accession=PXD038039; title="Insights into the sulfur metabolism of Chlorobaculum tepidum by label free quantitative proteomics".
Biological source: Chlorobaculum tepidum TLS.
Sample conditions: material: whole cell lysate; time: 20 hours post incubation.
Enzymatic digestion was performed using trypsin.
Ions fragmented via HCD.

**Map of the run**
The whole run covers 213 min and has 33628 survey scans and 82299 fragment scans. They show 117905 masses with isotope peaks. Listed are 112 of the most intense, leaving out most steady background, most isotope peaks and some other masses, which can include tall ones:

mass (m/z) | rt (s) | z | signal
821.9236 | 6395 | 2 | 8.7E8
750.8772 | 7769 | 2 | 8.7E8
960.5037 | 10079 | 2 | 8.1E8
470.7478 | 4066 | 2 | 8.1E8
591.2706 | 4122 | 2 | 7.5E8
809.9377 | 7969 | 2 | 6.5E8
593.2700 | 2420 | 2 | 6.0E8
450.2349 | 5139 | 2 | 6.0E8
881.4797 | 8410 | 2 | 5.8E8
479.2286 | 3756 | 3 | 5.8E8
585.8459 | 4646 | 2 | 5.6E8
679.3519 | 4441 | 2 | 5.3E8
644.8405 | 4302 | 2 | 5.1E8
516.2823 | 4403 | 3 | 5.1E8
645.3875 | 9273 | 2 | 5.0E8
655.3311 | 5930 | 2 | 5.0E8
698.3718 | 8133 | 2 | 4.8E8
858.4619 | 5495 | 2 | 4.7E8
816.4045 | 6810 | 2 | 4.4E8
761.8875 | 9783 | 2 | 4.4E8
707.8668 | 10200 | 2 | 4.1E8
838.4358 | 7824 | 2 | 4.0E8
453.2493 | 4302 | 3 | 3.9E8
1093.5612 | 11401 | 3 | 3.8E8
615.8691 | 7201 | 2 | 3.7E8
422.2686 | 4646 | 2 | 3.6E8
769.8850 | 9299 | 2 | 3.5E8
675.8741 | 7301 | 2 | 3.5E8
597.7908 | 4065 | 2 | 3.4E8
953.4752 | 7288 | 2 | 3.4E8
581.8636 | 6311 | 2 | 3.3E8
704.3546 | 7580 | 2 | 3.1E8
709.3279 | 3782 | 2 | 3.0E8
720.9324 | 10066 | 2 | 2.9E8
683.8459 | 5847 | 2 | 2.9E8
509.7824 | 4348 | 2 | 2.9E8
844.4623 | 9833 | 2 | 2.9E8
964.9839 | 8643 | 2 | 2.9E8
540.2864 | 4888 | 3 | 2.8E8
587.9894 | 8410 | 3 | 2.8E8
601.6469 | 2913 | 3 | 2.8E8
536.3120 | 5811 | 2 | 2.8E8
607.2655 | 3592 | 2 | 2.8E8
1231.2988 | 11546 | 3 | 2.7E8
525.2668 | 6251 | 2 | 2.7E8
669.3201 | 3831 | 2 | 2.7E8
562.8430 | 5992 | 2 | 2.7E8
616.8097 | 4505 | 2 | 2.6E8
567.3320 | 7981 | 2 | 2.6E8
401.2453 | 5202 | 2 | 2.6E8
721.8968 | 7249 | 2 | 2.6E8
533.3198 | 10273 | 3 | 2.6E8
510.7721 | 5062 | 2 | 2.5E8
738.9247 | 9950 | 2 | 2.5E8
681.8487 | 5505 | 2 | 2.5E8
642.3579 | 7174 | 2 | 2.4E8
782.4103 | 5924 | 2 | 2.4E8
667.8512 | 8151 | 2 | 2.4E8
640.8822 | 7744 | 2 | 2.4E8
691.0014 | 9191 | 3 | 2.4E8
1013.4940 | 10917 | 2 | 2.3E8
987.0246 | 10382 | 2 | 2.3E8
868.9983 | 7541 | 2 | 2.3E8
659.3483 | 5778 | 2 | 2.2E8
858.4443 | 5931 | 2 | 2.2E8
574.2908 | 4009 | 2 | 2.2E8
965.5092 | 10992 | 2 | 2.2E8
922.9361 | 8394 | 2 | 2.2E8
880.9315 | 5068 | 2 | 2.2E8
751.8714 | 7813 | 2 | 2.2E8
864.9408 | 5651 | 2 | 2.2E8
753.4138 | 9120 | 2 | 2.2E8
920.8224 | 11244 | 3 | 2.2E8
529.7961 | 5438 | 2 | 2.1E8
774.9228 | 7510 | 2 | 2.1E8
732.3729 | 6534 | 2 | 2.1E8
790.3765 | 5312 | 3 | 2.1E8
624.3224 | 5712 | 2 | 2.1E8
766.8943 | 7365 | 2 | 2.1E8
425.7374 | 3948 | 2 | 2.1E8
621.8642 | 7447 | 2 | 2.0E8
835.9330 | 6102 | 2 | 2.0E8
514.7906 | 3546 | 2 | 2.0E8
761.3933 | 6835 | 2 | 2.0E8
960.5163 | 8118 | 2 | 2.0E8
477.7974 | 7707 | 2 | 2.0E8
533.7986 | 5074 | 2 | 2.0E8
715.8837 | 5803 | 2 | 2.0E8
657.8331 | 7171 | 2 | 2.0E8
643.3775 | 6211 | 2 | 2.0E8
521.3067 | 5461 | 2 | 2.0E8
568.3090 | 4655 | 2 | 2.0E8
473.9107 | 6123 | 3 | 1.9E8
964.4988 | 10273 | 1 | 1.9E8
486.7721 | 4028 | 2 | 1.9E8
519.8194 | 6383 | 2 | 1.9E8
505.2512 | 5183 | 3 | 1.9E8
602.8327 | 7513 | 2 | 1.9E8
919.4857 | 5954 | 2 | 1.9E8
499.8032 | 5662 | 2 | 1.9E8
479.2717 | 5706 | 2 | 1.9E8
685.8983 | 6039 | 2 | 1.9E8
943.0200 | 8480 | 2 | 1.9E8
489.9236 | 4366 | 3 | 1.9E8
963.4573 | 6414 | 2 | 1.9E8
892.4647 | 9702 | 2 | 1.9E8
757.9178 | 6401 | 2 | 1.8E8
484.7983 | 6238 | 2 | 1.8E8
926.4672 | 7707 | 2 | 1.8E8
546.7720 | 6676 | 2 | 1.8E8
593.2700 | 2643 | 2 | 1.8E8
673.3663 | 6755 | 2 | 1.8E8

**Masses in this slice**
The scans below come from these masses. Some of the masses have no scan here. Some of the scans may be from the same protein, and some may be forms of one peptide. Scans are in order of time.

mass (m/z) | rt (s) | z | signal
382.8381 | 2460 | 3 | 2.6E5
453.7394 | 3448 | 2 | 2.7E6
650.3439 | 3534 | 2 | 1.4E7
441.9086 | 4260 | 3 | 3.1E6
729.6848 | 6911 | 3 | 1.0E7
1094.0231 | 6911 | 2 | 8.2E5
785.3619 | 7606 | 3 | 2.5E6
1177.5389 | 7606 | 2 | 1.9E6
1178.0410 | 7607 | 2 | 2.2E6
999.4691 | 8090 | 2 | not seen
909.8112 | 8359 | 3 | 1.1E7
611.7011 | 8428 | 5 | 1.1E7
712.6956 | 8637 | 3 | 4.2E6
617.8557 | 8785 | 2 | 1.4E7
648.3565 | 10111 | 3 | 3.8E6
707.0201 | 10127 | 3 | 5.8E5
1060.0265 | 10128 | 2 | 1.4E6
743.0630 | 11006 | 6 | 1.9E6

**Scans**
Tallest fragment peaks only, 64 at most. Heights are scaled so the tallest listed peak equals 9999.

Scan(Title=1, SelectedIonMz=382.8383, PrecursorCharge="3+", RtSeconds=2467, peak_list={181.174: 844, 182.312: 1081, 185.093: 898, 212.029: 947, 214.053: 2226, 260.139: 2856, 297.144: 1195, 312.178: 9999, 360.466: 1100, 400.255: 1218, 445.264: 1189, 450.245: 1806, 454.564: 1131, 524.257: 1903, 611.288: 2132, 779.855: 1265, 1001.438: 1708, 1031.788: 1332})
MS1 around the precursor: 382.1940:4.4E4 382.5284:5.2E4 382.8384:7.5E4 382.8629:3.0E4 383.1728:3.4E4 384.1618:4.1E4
What each peak is: y2 (312.178), y4 (524.257), y5 (611.288), y5-H2O^2 (297.144), a2 (260.139), int(SP) (185.093)
Proposed sequence: TWTM[+15.9949]SPDHR (90%)

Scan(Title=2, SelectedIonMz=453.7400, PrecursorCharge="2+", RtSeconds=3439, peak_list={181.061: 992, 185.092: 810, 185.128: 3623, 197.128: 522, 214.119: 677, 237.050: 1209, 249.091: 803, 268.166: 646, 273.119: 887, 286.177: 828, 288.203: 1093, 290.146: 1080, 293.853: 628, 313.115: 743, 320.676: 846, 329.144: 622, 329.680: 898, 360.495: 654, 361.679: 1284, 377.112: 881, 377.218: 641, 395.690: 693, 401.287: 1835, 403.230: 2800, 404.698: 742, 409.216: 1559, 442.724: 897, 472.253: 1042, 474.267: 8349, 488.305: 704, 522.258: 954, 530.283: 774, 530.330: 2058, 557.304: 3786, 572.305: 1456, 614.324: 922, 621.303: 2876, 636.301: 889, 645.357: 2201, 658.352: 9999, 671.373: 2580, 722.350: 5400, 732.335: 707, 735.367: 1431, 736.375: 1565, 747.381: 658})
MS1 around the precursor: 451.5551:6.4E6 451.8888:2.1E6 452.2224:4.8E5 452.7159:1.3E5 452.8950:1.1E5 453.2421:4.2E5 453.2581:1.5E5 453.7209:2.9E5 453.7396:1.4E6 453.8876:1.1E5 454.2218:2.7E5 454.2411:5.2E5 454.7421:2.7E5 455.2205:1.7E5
What each peak is: y2 (290.146), y3 (403.230), y4 (474.267), y5 (621.303), y6 (722.350), y6^2 (361.679), b2 (185.128), b3 (286.177), y2-NH3 (273.119), y5-CH4SO (557.304), y6-CH4SO (658.352), y6-CH4SO^2 (329.680), y7-H2O^2 (409.216), b3-H2O (268.166)
Proposed sequence: ALTM[+15.9949]AIDR (99%)
Probably co-isolated: NM[+15.9949]DEILR/2 at m/z 453.72, with y2 (288.203), b3 (377.112), y3 (401.287), y4 (530.330), y5 (645.357)

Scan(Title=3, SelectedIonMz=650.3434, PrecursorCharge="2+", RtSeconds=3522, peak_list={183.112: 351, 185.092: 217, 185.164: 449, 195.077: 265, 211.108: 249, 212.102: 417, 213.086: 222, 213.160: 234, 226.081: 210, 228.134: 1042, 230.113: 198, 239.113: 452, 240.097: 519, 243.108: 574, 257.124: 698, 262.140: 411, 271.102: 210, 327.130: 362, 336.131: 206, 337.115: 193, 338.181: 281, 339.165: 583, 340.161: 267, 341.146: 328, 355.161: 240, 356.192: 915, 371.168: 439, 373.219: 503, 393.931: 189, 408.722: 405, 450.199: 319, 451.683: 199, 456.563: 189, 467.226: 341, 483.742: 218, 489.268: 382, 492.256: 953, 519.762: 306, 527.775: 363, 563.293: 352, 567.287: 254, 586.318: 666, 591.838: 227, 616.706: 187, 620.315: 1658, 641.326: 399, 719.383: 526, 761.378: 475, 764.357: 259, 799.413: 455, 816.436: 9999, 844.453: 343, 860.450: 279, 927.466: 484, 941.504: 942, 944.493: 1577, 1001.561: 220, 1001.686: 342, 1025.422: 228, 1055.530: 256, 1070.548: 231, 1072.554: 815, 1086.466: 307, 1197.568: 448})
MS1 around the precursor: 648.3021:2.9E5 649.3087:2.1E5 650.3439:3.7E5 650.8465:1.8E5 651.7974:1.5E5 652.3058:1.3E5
What each peak is: y2 (338.181), y4 (492.256), y5 (563.293), y6 (620.315), y7 (719.383), y8 (816.436), y8^2 (408.722), y9 (944.493), y10 (1072.554), b2 (228.134), b3 (356.192), y8-NH3 (799.413), y9-NH3 (927.466), y10-NH3 (1055.530), b2-NH3 (211.108), b3-NH3 (339.165), b4-NH3 (467.226), int(NQ) (243.108), int(QQ) (257.124), int(NQQ) (371.168)
Proposed sequence: LNQQPVGAGPYR (99%)

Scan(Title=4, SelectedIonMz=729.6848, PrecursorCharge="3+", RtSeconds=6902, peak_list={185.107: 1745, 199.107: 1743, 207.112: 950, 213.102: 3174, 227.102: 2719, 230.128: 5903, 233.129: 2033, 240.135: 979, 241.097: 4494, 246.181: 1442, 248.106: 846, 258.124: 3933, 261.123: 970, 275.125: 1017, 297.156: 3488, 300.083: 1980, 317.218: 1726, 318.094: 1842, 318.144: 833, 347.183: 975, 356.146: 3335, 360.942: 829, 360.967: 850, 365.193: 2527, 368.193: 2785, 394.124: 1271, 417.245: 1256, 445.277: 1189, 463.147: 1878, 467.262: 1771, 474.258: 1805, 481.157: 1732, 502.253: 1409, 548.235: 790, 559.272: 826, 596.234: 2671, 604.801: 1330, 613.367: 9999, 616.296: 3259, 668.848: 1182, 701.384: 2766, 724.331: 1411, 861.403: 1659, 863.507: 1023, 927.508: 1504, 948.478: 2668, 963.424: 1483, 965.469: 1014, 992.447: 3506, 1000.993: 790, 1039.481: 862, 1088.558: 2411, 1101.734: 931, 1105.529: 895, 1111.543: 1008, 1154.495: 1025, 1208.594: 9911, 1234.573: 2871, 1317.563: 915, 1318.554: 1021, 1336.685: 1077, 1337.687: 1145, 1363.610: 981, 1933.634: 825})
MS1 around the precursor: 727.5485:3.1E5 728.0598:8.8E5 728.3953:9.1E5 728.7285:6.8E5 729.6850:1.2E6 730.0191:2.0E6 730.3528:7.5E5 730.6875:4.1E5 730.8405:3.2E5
What each peak is: y2 (246.181), y3 (317.218), y4 (445.277), y6 (613.367), y9 (948.478), y10 (1111.543), y11 (1208.594), y11^2 (604.801), y12 (1336.685), y12^2 (668.848), y17^2 (965.469), b2 (258.124), a2 (230.128), int(PAQ) (297.156), int(DDS-H2O) (300.083), int(DDS) (318.094), int(PYG) (318.144), int(PAQA) (368.193), int(YDD) (394.124), int(PAQAV) (467.262), int(YDDS) (481.157), int(PYGYD) (596.234), y12 13C (1337.687)
Proposed sequence: WAYDDSIKPYGYDPAQAVK (99%)

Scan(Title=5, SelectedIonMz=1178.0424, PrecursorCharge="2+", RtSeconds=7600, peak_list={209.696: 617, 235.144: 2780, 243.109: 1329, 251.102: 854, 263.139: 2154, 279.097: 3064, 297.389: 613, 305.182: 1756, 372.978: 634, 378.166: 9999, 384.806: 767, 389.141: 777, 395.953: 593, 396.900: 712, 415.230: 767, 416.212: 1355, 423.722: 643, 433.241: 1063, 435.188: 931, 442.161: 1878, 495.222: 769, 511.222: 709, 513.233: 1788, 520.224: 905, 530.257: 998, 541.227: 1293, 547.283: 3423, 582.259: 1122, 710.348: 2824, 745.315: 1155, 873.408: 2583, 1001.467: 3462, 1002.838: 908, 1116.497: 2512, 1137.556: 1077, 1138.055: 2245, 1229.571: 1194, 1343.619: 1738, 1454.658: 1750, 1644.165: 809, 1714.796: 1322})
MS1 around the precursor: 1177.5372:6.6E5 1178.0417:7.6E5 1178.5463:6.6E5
What each peak is: y3 (305.182), y4 (433.241), y5 (547.283), y6 (710.348), y7 (873.408), y9 (1001.467), y10 (1116.497), y11 (1229.571), y12 (1343.619), y15 (1714.796), b2 (263.139), b3 (378.166), b4 (541.227), y4-H2O (415.230), y4-NH3 (416.212), y5-NH3 (530.257), y13-NH3 (1454.658), a2 (235.144), a4 (513.233), int(QN) (243.109), int(YD-CO) (251.102), int(YD) (279.097), int(DYVG) (435.188), int(YDY) (442.161)
Proposed sequence: VYDYVGWQNIDGAYYNQTGK as its M+1 isotope (99%)

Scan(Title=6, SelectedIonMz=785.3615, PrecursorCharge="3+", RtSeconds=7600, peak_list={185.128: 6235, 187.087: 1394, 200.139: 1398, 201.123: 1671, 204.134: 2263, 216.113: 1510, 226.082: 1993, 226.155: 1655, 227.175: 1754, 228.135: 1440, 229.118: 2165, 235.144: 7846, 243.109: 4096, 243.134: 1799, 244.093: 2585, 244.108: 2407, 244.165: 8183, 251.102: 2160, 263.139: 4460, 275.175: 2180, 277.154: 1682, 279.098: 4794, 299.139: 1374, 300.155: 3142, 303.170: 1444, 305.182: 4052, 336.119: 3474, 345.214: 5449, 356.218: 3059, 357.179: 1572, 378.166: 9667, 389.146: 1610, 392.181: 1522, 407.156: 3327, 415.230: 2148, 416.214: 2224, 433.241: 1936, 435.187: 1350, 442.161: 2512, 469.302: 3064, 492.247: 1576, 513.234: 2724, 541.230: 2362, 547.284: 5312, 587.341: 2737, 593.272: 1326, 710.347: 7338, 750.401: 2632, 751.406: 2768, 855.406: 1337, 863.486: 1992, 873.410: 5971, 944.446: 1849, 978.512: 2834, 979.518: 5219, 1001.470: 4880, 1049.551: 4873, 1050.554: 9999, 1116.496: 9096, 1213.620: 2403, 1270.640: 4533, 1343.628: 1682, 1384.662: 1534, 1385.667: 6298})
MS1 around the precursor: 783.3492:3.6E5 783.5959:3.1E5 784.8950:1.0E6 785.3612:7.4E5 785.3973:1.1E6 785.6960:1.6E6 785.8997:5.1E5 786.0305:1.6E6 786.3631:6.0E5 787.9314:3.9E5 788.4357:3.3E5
What each peak is: y2 (204.134), y3 (305.182), y4 (433.241), y5 (547.284), y6 (710.347), y7 (873.410), y8 (944.446), y9 (1001.470), y10 (1116.496), y12 (1343.628), b2 (263.139), b3 (378.166), b4 (541.230), y4-H2O (415.230), y4-NH3 (416.214), y7-H2O (855.406), a2 (235.144), a4 (513.234), int(DGA) (244.093), int(DGAY) (407.156), int(DYVG) (435.187), int(YDY) (442.161)
Proposed sequence: VYDYVGWQNIDGAYYNQTGK (99%)
Probably co-isolated: ALDGYADLYLETPK/2 at m/z 784.90, with b2 (185.128), y2 (244.165), b3 (300.155), y3 (345.214), b4 (357.179), y5 (587.341), y6 (750.401), y7 (863.486), y8 (978.512), y9 (1049.551), y12 (1384.662)

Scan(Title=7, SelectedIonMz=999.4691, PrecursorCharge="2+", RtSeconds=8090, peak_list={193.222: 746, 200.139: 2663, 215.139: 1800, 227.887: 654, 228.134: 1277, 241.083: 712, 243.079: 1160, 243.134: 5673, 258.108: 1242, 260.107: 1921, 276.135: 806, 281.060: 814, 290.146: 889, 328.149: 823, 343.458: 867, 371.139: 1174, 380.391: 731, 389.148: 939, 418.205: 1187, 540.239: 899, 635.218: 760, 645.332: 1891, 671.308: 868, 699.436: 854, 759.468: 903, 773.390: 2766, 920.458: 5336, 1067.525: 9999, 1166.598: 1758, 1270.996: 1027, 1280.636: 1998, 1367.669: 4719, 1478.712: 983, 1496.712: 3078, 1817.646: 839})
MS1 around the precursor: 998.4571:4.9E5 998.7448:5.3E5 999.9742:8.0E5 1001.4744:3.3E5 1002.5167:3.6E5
What each peak is: y2 (290.146), y3 (418.205), y5 (645.332), y6 (773.390), y7 (920.458), y8 (1067.525), y9 (1166.598), y10 (1280.636), y11 (1367.669), y12 (1496.712), b2 (243.134), y12-H2O (1478.712), a2 (215.139), int(NL-CO) (200.139), int(NL) (228.134), int(QE) (258.108), int(MQ) (260.107), int(FQ) (276.135), int(EMQ-H2O) (371.139), int(EMQ) (389.148)
Proposed sequence: IEMQESNVFFQNLQDR (99%)

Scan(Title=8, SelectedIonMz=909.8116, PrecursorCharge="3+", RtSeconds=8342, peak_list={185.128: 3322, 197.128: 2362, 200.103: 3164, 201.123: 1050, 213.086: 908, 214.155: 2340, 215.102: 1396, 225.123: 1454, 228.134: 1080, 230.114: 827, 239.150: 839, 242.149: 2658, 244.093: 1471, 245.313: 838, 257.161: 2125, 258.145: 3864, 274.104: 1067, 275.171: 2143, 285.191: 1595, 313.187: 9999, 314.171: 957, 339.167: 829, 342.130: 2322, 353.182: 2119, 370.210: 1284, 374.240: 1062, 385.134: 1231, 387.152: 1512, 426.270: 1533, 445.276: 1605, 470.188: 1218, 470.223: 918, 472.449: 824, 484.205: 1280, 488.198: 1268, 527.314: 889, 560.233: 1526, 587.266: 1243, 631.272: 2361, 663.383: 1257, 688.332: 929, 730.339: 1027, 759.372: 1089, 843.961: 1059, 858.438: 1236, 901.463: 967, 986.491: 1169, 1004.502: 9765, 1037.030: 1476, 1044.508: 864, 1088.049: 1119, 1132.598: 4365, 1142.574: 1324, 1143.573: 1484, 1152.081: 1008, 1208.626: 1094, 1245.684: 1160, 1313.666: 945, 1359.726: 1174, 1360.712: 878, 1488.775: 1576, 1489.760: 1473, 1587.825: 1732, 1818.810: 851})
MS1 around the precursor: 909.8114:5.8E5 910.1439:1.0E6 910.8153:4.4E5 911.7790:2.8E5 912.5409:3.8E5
What each peak is: y2 (275.171), y3 (374.240), y4 (445.276), y6 (663.383), y9 (1004.502), y10 (1132.598), y11 (1245.684), y12 (1359.726), y13 (1488.775), y14 (1587.825), y15^2 (843.961), y16^2 (901.463), y19^2 (1037.030), b2 (185.128), b3 (313.187), b4 (426.270), y2-H2O (257.161), y2-NH3 (258.145), y9-H2O (986.491), y21-H2O^2 (1142.574), a3 (285.191), int(AQ) (200.103), int(QL-CO) (214.155), int(DV) (215.102), int(NI) (228.134), int(QT) (230.114), int(QL) (242.149), int(EN) (244.093), int(TGD) (274.104), int(VDV) (314.171), int(PED) (342.130), int(QLQ) (370.210), int(GDVD) (387.152), int(KPED) (470.223), int(PEDFA) (560.233), int(PEDFAA) (631.272)
Proposed sequence: LAQLQTGDVDVVENIKPEDFAAVQK (99%)

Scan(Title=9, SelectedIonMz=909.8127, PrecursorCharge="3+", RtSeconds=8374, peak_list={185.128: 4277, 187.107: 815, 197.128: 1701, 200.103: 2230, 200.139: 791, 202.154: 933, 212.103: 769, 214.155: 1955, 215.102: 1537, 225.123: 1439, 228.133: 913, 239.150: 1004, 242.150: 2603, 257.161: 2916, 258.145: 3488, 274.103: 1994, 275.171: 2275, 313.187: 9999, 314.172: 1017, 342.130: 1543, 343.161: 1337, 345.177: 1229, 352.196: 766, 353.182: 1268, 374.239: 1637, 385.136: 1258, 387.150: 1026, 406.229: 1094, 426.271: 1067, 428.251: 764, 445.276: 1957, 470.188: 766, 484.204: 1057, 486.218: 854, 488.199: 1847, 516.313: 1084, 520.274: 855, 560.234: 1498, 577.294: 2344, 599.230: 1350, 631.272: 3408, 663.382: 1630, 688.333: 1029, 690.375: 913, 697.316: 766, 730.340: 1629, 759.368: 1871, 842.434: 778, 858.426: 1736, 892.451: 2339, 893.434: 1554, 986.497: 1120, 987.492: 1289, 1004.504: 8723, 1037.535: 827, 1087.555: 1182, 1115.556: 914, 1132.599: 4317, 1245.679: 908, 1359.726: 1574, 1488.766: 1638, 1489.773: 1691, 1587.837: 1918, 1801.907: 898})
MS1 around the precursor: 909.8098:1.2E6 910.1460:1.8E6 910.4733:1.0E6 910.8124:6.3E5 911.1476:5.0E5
The same precursor as scan 8. Shared peaks include scan 8's y4, y6, y9, y10, y11, y12, y13 and y14.
What each peak is: y2 (275.171), y3 (374.239), y4 (445.276), y5 (516.313), y6 (663.382), y9 (1004.504), y10 (1132.599), y11 (1245.679), y12 (1359.726), y13 (1488.766), y14 (1587.837), y20^2 (1087.555), b2 (185.128), b3 (313.187), b4 (426.271), y2-H2O (257.161), y2-NH3 (258.145), y4-NH3 (428.251), y9-H2O (986.497), int(DV-CO) (187.107), int(AQ) (200.103), int(NI-CO) (200.139), int(QL-CO) (214.155), int(DV) (215.102), int(NI) (228.133), int(QL) (242.150), int(TGD) (274.103), int(VDV) (314.172), int(PED) (342.130), int(VEN) (343.161), int(GDVD) (387.150), int(PEDFA) (560.234), int(PEDFAA) (631.272), y13 13C (1489.773)
Proposed sequence: LAQLQTGDVDVVENIKPEDFAAVQK (99%)

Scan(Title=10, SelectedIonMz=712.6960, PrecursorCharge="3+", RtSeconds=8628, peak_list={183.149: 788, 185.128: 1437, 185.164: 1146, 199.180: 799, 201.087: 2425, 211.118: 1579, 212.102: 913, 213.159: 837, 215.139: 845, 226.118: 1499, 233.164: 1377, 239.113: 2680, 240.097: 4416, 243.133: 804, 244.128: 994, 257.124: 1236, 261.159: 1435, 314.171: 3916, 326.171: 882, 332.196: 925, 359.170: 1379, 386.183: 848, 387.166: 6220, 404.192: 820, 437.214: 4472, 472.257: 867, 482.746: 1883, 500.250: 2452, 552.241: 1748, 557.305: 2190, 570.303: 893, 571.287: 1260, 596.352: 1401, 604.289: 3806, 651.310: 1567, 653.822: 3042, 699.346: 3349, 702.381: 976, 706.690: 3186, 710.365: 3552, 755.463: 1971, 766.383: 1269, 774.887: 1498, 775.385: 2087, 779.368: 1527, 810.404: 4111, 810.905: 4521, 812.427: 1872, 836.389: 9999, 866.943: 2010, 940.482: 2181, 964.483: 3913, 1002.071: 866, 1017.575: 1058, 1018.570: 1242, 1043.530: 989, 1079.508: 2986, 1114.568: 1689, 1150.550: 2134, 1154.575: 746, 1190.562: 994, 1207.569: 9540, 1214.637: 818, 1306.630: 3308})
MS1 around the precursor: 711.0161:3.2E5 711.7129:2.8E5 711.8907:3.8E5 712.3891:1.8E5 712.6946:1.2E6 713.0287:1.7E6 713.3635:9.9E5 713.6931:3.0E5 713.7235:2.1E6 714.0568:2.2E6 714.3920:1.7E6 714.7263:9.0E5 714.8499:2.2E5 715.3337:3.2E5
What each peak is: y3 (437.214), y4 (552.241), y5 (651.310), y6 (779.368), y7 (836.389), y8 (964.483), y8^2 (482.746), y9 (1079.508), y10 (1150.550), y11 (1207.569), y11^2 (604.289), y12 (1306.630), y12^2 (653.822), y13^2 (710.365), y14^2 (774.887), y15^2 (810.404), y16^2 (866.943), y17^2 (940.482), b2 (257.124), b3 (404.192), b2-H2O (239.113), b2-NH3 (240.097), b3-H2O (386.183), b3-NH3 (387.166), b4-NH3 (500.250), b5-H2O (570.303), b5-NH3 (571.287), b6-H2O (699.346), b7-H2O (812.427), b11-H2O (1154.575), precursor-H2O^3 (706.690), int(LA) (185.128), int(LV-CO) (185.164), int(AE) (201.087), int(LV) (213.159), int(EL-CO) (215.139), int(FL-CO) (233.164), int(EL) (243.133), int(DK) (244.128), int(FL) (261.159), int(LAE) (314.171), int(FLA) (332.196), y14^2 13C (775.385), y15^2 13C (810.905)
Proposed sequence: QQFLAELVGADKGQVDFDR (99%)

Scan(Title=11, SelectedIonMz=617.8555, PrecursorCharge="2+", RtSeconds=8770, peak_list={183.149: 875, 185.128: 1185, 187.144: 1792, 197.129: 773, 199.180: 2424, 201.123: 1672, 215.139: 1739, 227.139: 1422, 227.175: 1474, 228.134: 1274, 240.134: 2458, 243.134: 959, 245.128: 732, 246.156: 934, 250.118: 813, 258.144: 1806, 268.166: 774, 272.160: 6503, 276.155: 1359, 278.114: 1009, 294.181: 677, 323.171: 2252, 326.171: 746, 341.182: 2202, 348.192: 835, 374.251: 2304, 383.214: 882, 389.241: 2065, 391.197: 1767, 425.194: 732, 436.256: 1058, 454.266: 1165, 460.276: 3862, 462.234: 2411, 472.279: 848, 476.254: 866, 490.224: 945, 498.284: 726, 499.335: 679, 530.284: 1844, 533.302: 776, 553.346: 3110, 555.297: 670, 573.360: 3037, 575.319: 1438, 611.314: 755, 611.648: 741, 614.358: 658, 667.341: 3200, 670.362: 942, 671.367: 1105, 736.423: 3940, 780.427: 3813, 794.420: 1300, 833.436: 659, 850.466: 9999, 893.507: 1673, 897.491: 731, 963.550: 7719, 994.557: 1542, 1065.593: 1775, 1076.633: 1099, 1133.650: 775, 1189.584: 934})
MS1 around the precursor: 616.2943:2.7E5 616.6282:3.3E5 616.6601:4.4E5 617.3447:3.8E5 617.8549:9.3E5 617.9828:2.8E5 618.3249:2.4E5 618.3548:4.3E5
What each peak is: y2 (276.155), y3 (389.241), y4 (460.276), y5 (573.360), y6 (736.423), y7 (850.466), y8 (963.550), y9 (1076.633), y10 (1133.650), b3 (272.160), y2-H2O (258.144), y7-NH3 (833.436), int(YLA) (348.192), int(LNY) (391.197), int(NYLA) (462.234)
Proposed sequence: TGLLNYLALEK (99%)

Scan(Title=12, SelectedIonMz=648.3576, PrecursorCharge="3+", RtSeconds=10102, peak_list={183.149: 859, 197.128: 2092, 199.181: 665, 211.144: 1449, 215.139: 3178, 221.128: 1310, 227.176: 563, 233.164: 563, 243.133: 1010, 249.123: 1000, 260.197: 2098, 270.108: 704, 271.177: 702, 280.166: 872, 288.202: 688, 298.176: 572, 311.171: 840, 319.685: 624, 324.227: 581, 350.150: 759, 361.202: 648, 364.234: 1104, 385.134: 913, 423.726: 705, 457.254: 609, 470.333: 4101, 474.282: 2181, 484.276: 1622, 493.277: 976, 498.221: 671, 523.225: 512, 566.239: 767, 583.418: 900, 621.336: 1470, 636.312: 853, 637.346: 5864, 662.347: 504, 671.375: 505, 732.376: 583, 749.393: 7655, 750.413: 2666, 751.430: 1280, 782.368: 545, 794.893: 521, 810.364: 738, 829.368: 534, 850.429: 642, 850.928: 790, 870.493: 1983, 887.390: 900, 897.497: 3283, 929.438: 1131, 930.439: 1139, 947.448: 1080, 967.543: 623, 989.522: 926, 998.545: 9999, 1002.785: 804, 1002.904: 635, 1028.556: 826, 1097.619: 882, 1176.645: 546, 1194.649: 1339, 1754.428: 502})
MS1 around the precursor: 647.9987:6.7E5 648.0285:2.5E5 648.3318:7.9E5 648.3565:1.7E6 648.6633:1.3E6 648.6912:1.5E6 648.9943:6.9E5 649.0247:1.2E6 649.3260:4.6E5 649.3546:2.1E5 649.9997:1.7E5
What each peak is: y2 (288.202), y3 (474.282), y4 (637.346), y6 (897.497), y7 (998.545), y8 (1097.619), b2 (227.176), b3 (364.234), b4 (493.277), b5 (621.336), b5^2 (311.171), b6 (749.393), b7^2 (423.726), y2-NH3 (271.177), y3-NH3 (457.254), y9-H2O (1176.645), y13-NH3^2 (850.429), b9-H2O (1028.556), a2 (199.181), int(PV) (197.128), int(TF-CO) (221.128), int(TF) (249.123), int(PVT-H2O) (280.166), int(PVT) (298.176), int(YW) (350.150), int(HEQQ) (523.225), y13-NH3^2 13C (850.928)
Proposed sequence: ILHEQQPVTFLYWIR (99%)

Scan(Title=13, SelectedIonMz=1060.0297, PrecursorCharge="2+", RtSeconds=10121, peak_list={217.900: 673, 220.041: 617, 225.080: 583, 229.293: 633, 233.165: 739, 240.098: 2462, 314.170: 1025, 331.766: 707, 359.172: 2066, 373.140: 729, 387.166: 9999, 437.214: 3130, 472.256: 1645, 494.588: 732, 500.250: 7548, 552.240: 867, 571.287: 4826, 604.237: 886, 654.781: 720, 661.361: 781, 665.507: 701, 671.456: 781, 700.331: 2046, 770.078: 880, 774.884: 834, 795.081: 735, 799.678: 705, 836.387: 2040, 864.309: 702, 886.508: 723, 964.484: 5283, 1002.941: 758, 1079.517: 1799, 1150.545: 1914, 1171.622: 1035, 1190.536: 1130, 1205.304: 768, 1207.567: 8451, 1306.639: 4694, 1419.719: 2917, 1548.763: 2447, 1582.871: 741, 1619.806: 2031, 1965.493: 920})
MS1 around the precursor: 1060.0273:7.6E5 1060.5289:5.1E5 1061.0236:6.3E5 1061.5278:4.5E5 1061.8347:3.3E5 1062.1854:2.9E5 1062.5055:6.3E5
Compared with scan 10, this peptide measures about 17.02 Da lighter. The peaks in common include scan 10's y4, y7, y8, y9, y10, y11, y12 and y14^2. Moved by the same mass: scan 10's b2 to 240.098, b3 to 387.166.
What each peak is: y3 (437.214), y4 (552.240), y7 (836.387), y8 (964.484), y9 (1079.517), y10 (1150.545), y11 (1207.567), y12 (1306.639), y13 (1419.719), y14 (1548.763), y14^2 (774.884), y15 (1619.806), b2 (240.098), b3 (387.166), b4 (500.250), b5 (571.287), b6 (700.331), y11-NH3 (1190.536), a3 (359.172), a4 (472.256), int(LAE) (314.170)
Proposed sequence: [-17.0265]-QQFLAELVGADKGQVDFDR (99%)

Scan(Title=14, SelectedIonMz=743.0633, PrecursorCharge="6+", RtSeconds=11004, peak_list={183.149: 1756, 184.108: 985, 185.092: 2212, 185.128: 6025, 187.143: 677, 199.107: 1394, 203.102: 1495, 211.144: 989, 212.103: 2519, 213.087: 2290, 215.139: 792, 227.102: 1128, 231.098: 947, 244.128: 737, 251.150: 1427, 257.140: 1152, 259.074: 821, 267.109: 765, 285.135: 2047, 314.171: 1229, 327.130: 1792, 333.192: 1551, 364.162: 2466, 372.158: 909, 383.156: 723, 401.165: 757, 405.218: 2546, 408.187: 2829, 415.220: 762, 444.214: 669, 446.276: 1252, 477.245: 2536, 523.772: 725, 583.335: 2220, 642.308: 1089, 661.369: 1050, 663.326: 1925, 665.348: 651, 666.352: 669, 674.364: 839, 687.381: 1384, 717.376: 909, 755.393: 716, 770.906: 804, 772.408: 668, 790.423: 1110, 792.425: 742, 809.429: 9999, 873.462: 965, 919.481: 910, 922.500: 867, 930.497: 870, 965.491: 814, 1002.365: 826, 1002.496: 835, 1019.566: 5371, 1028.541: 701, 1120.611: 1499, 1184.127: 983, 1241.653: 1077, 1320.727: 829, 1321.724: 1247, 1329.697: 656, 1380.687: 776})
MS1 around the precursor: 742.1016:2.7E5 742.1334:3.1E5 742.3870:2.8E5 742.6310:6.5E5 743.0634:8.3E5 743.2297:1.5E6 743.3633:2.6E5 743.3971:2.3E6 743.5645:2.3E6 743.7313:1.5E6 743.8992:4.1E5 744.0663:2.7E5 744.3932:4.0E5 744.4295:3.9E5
What each peak is: y2 (333.192), y3 (446.276), y4 (583.335), y6 (809.429), y6^2 (405.218), y8 (1019.566), y9 (1120.611), y11 (1320.727), b2 (185.128), b3 (314.171), b4 (415.220), int(PND) (327.130), int(PEH) (364.162), int(PEHL) (477.245), int(PNDTTL) (642.308), int(PEHLAL) (661.369), int(PEHLW) (663.326), int(PLPEHL) (687.381), y11 13C (1321.724)
Proposed sequence: AIETPNDTTLIFHFYKPVPEHLALFHTSLTPLPEHLWK (90%)

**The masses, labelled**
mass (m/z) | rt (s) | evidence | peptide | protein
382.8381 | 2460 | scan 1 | TWTM[+15.9949]SPDHR | Peptide ABC transporter, periplasmic peptide-binding protein (Q8KBZ8)
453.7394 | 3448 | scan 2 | ALTM[+15.9949]AIDR | Peptide ABC transporter, periplasmic peptide-binding protein (Q8KBZ8)
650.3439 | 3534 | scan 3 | LNQQPVGAGPYR | Peptide ABC transporter, periplasmic peptide-binding protein (Q8KBZ8)
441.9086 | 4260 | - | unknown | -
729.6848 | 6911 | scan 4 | WAYDDSIKPYGYDPAQAVK | Peptide ABC transporter, periplasmic peptide-binding protein (Q8KBZ8)
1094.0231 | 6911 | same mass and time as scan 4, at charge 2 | WAYDDSIKPYGYDPAQAVK | Peptide ABC transporter, periplasmic peptide-binding protein (Q8KBZ8)
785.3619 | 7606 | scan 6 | VYDYVGWQNIDGAYYNQTGK | Peptide ABC transporter, periplasmic peptide-binding protein (Q8KBZ8)
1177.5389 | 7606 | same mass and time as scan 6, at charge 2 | VYDYVGWQNIDGAYYNQTGK | Peptide ABC transporter, periplasmic peptide-binding protein (Q8KBZ8)
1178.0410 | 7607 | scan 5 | VYDYVGWQNIDGAYYNQTGK as its M+1 isotope | Peptide ABC transporter, periplasmic peptide-binding protein (Q8KBZ8)
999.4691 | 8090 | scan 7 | IEMQESNVFFQNLQDR | Peptide ABC transporter, periplasmic peptide-binding protein (Q8KBZ8)
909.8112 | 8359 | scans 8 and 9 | LAQLQTGDVDVVENIKPEDFAAVQK | Peptide ABC transporter, periplasmic peptide-binding protein (Q8KBZ8)
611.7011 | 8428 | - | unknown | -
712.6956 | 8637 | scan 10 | QQFLAELVGADKGQVDFDR | Peptide ABC transporter, periplasmic peptide-binding protein (Q8KBZ8)
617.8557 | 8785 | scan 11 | TGLLNYLALEK | Peptide ABC transporter, periplasmic peptide-binding protein (Q8KBZ8)
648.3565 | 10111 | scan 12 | ILHEQQPVTFLYWIR | Peptide ABC transporter, periplasmic peptide-binding protein (Q8KBZ8)
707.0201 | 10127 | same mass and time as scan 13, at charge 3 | [-17.0265]-QQFLAELVGADKGQVDFDR | Peptide ABC transporter, periplasmic peptide-binding protein (Q8KBZ8)
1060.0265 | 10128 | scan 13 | [-17.0265]-QQFLAELVGADKGQVDFDR | Peptide ABC transporter, periplasmic peptide-binding protein (Q8KBZ8)
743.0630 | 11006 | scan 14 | AIETPNDTTLIFHFYKPVPEHLALFHTSLTPLPEHLWK | Peptide ABC transporter, periplasmic peptide-binding protein (Q8KBZ8)

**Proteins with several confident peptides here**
- Scans 1, 2, 3, 4, 5, 6, 7, 8, 9, 10, 11, 12, 13 and 14: 11 peptides of Peptide ABC transporter, periplasmic peptide-binding protein (CT1632, Q8KBZ8). These scans cover residues 38-48, 68-76, 116-172, 184-195, 236-260, 274-293, 308-315, 340-358, 413-428 and 494-508 of its 542 residues.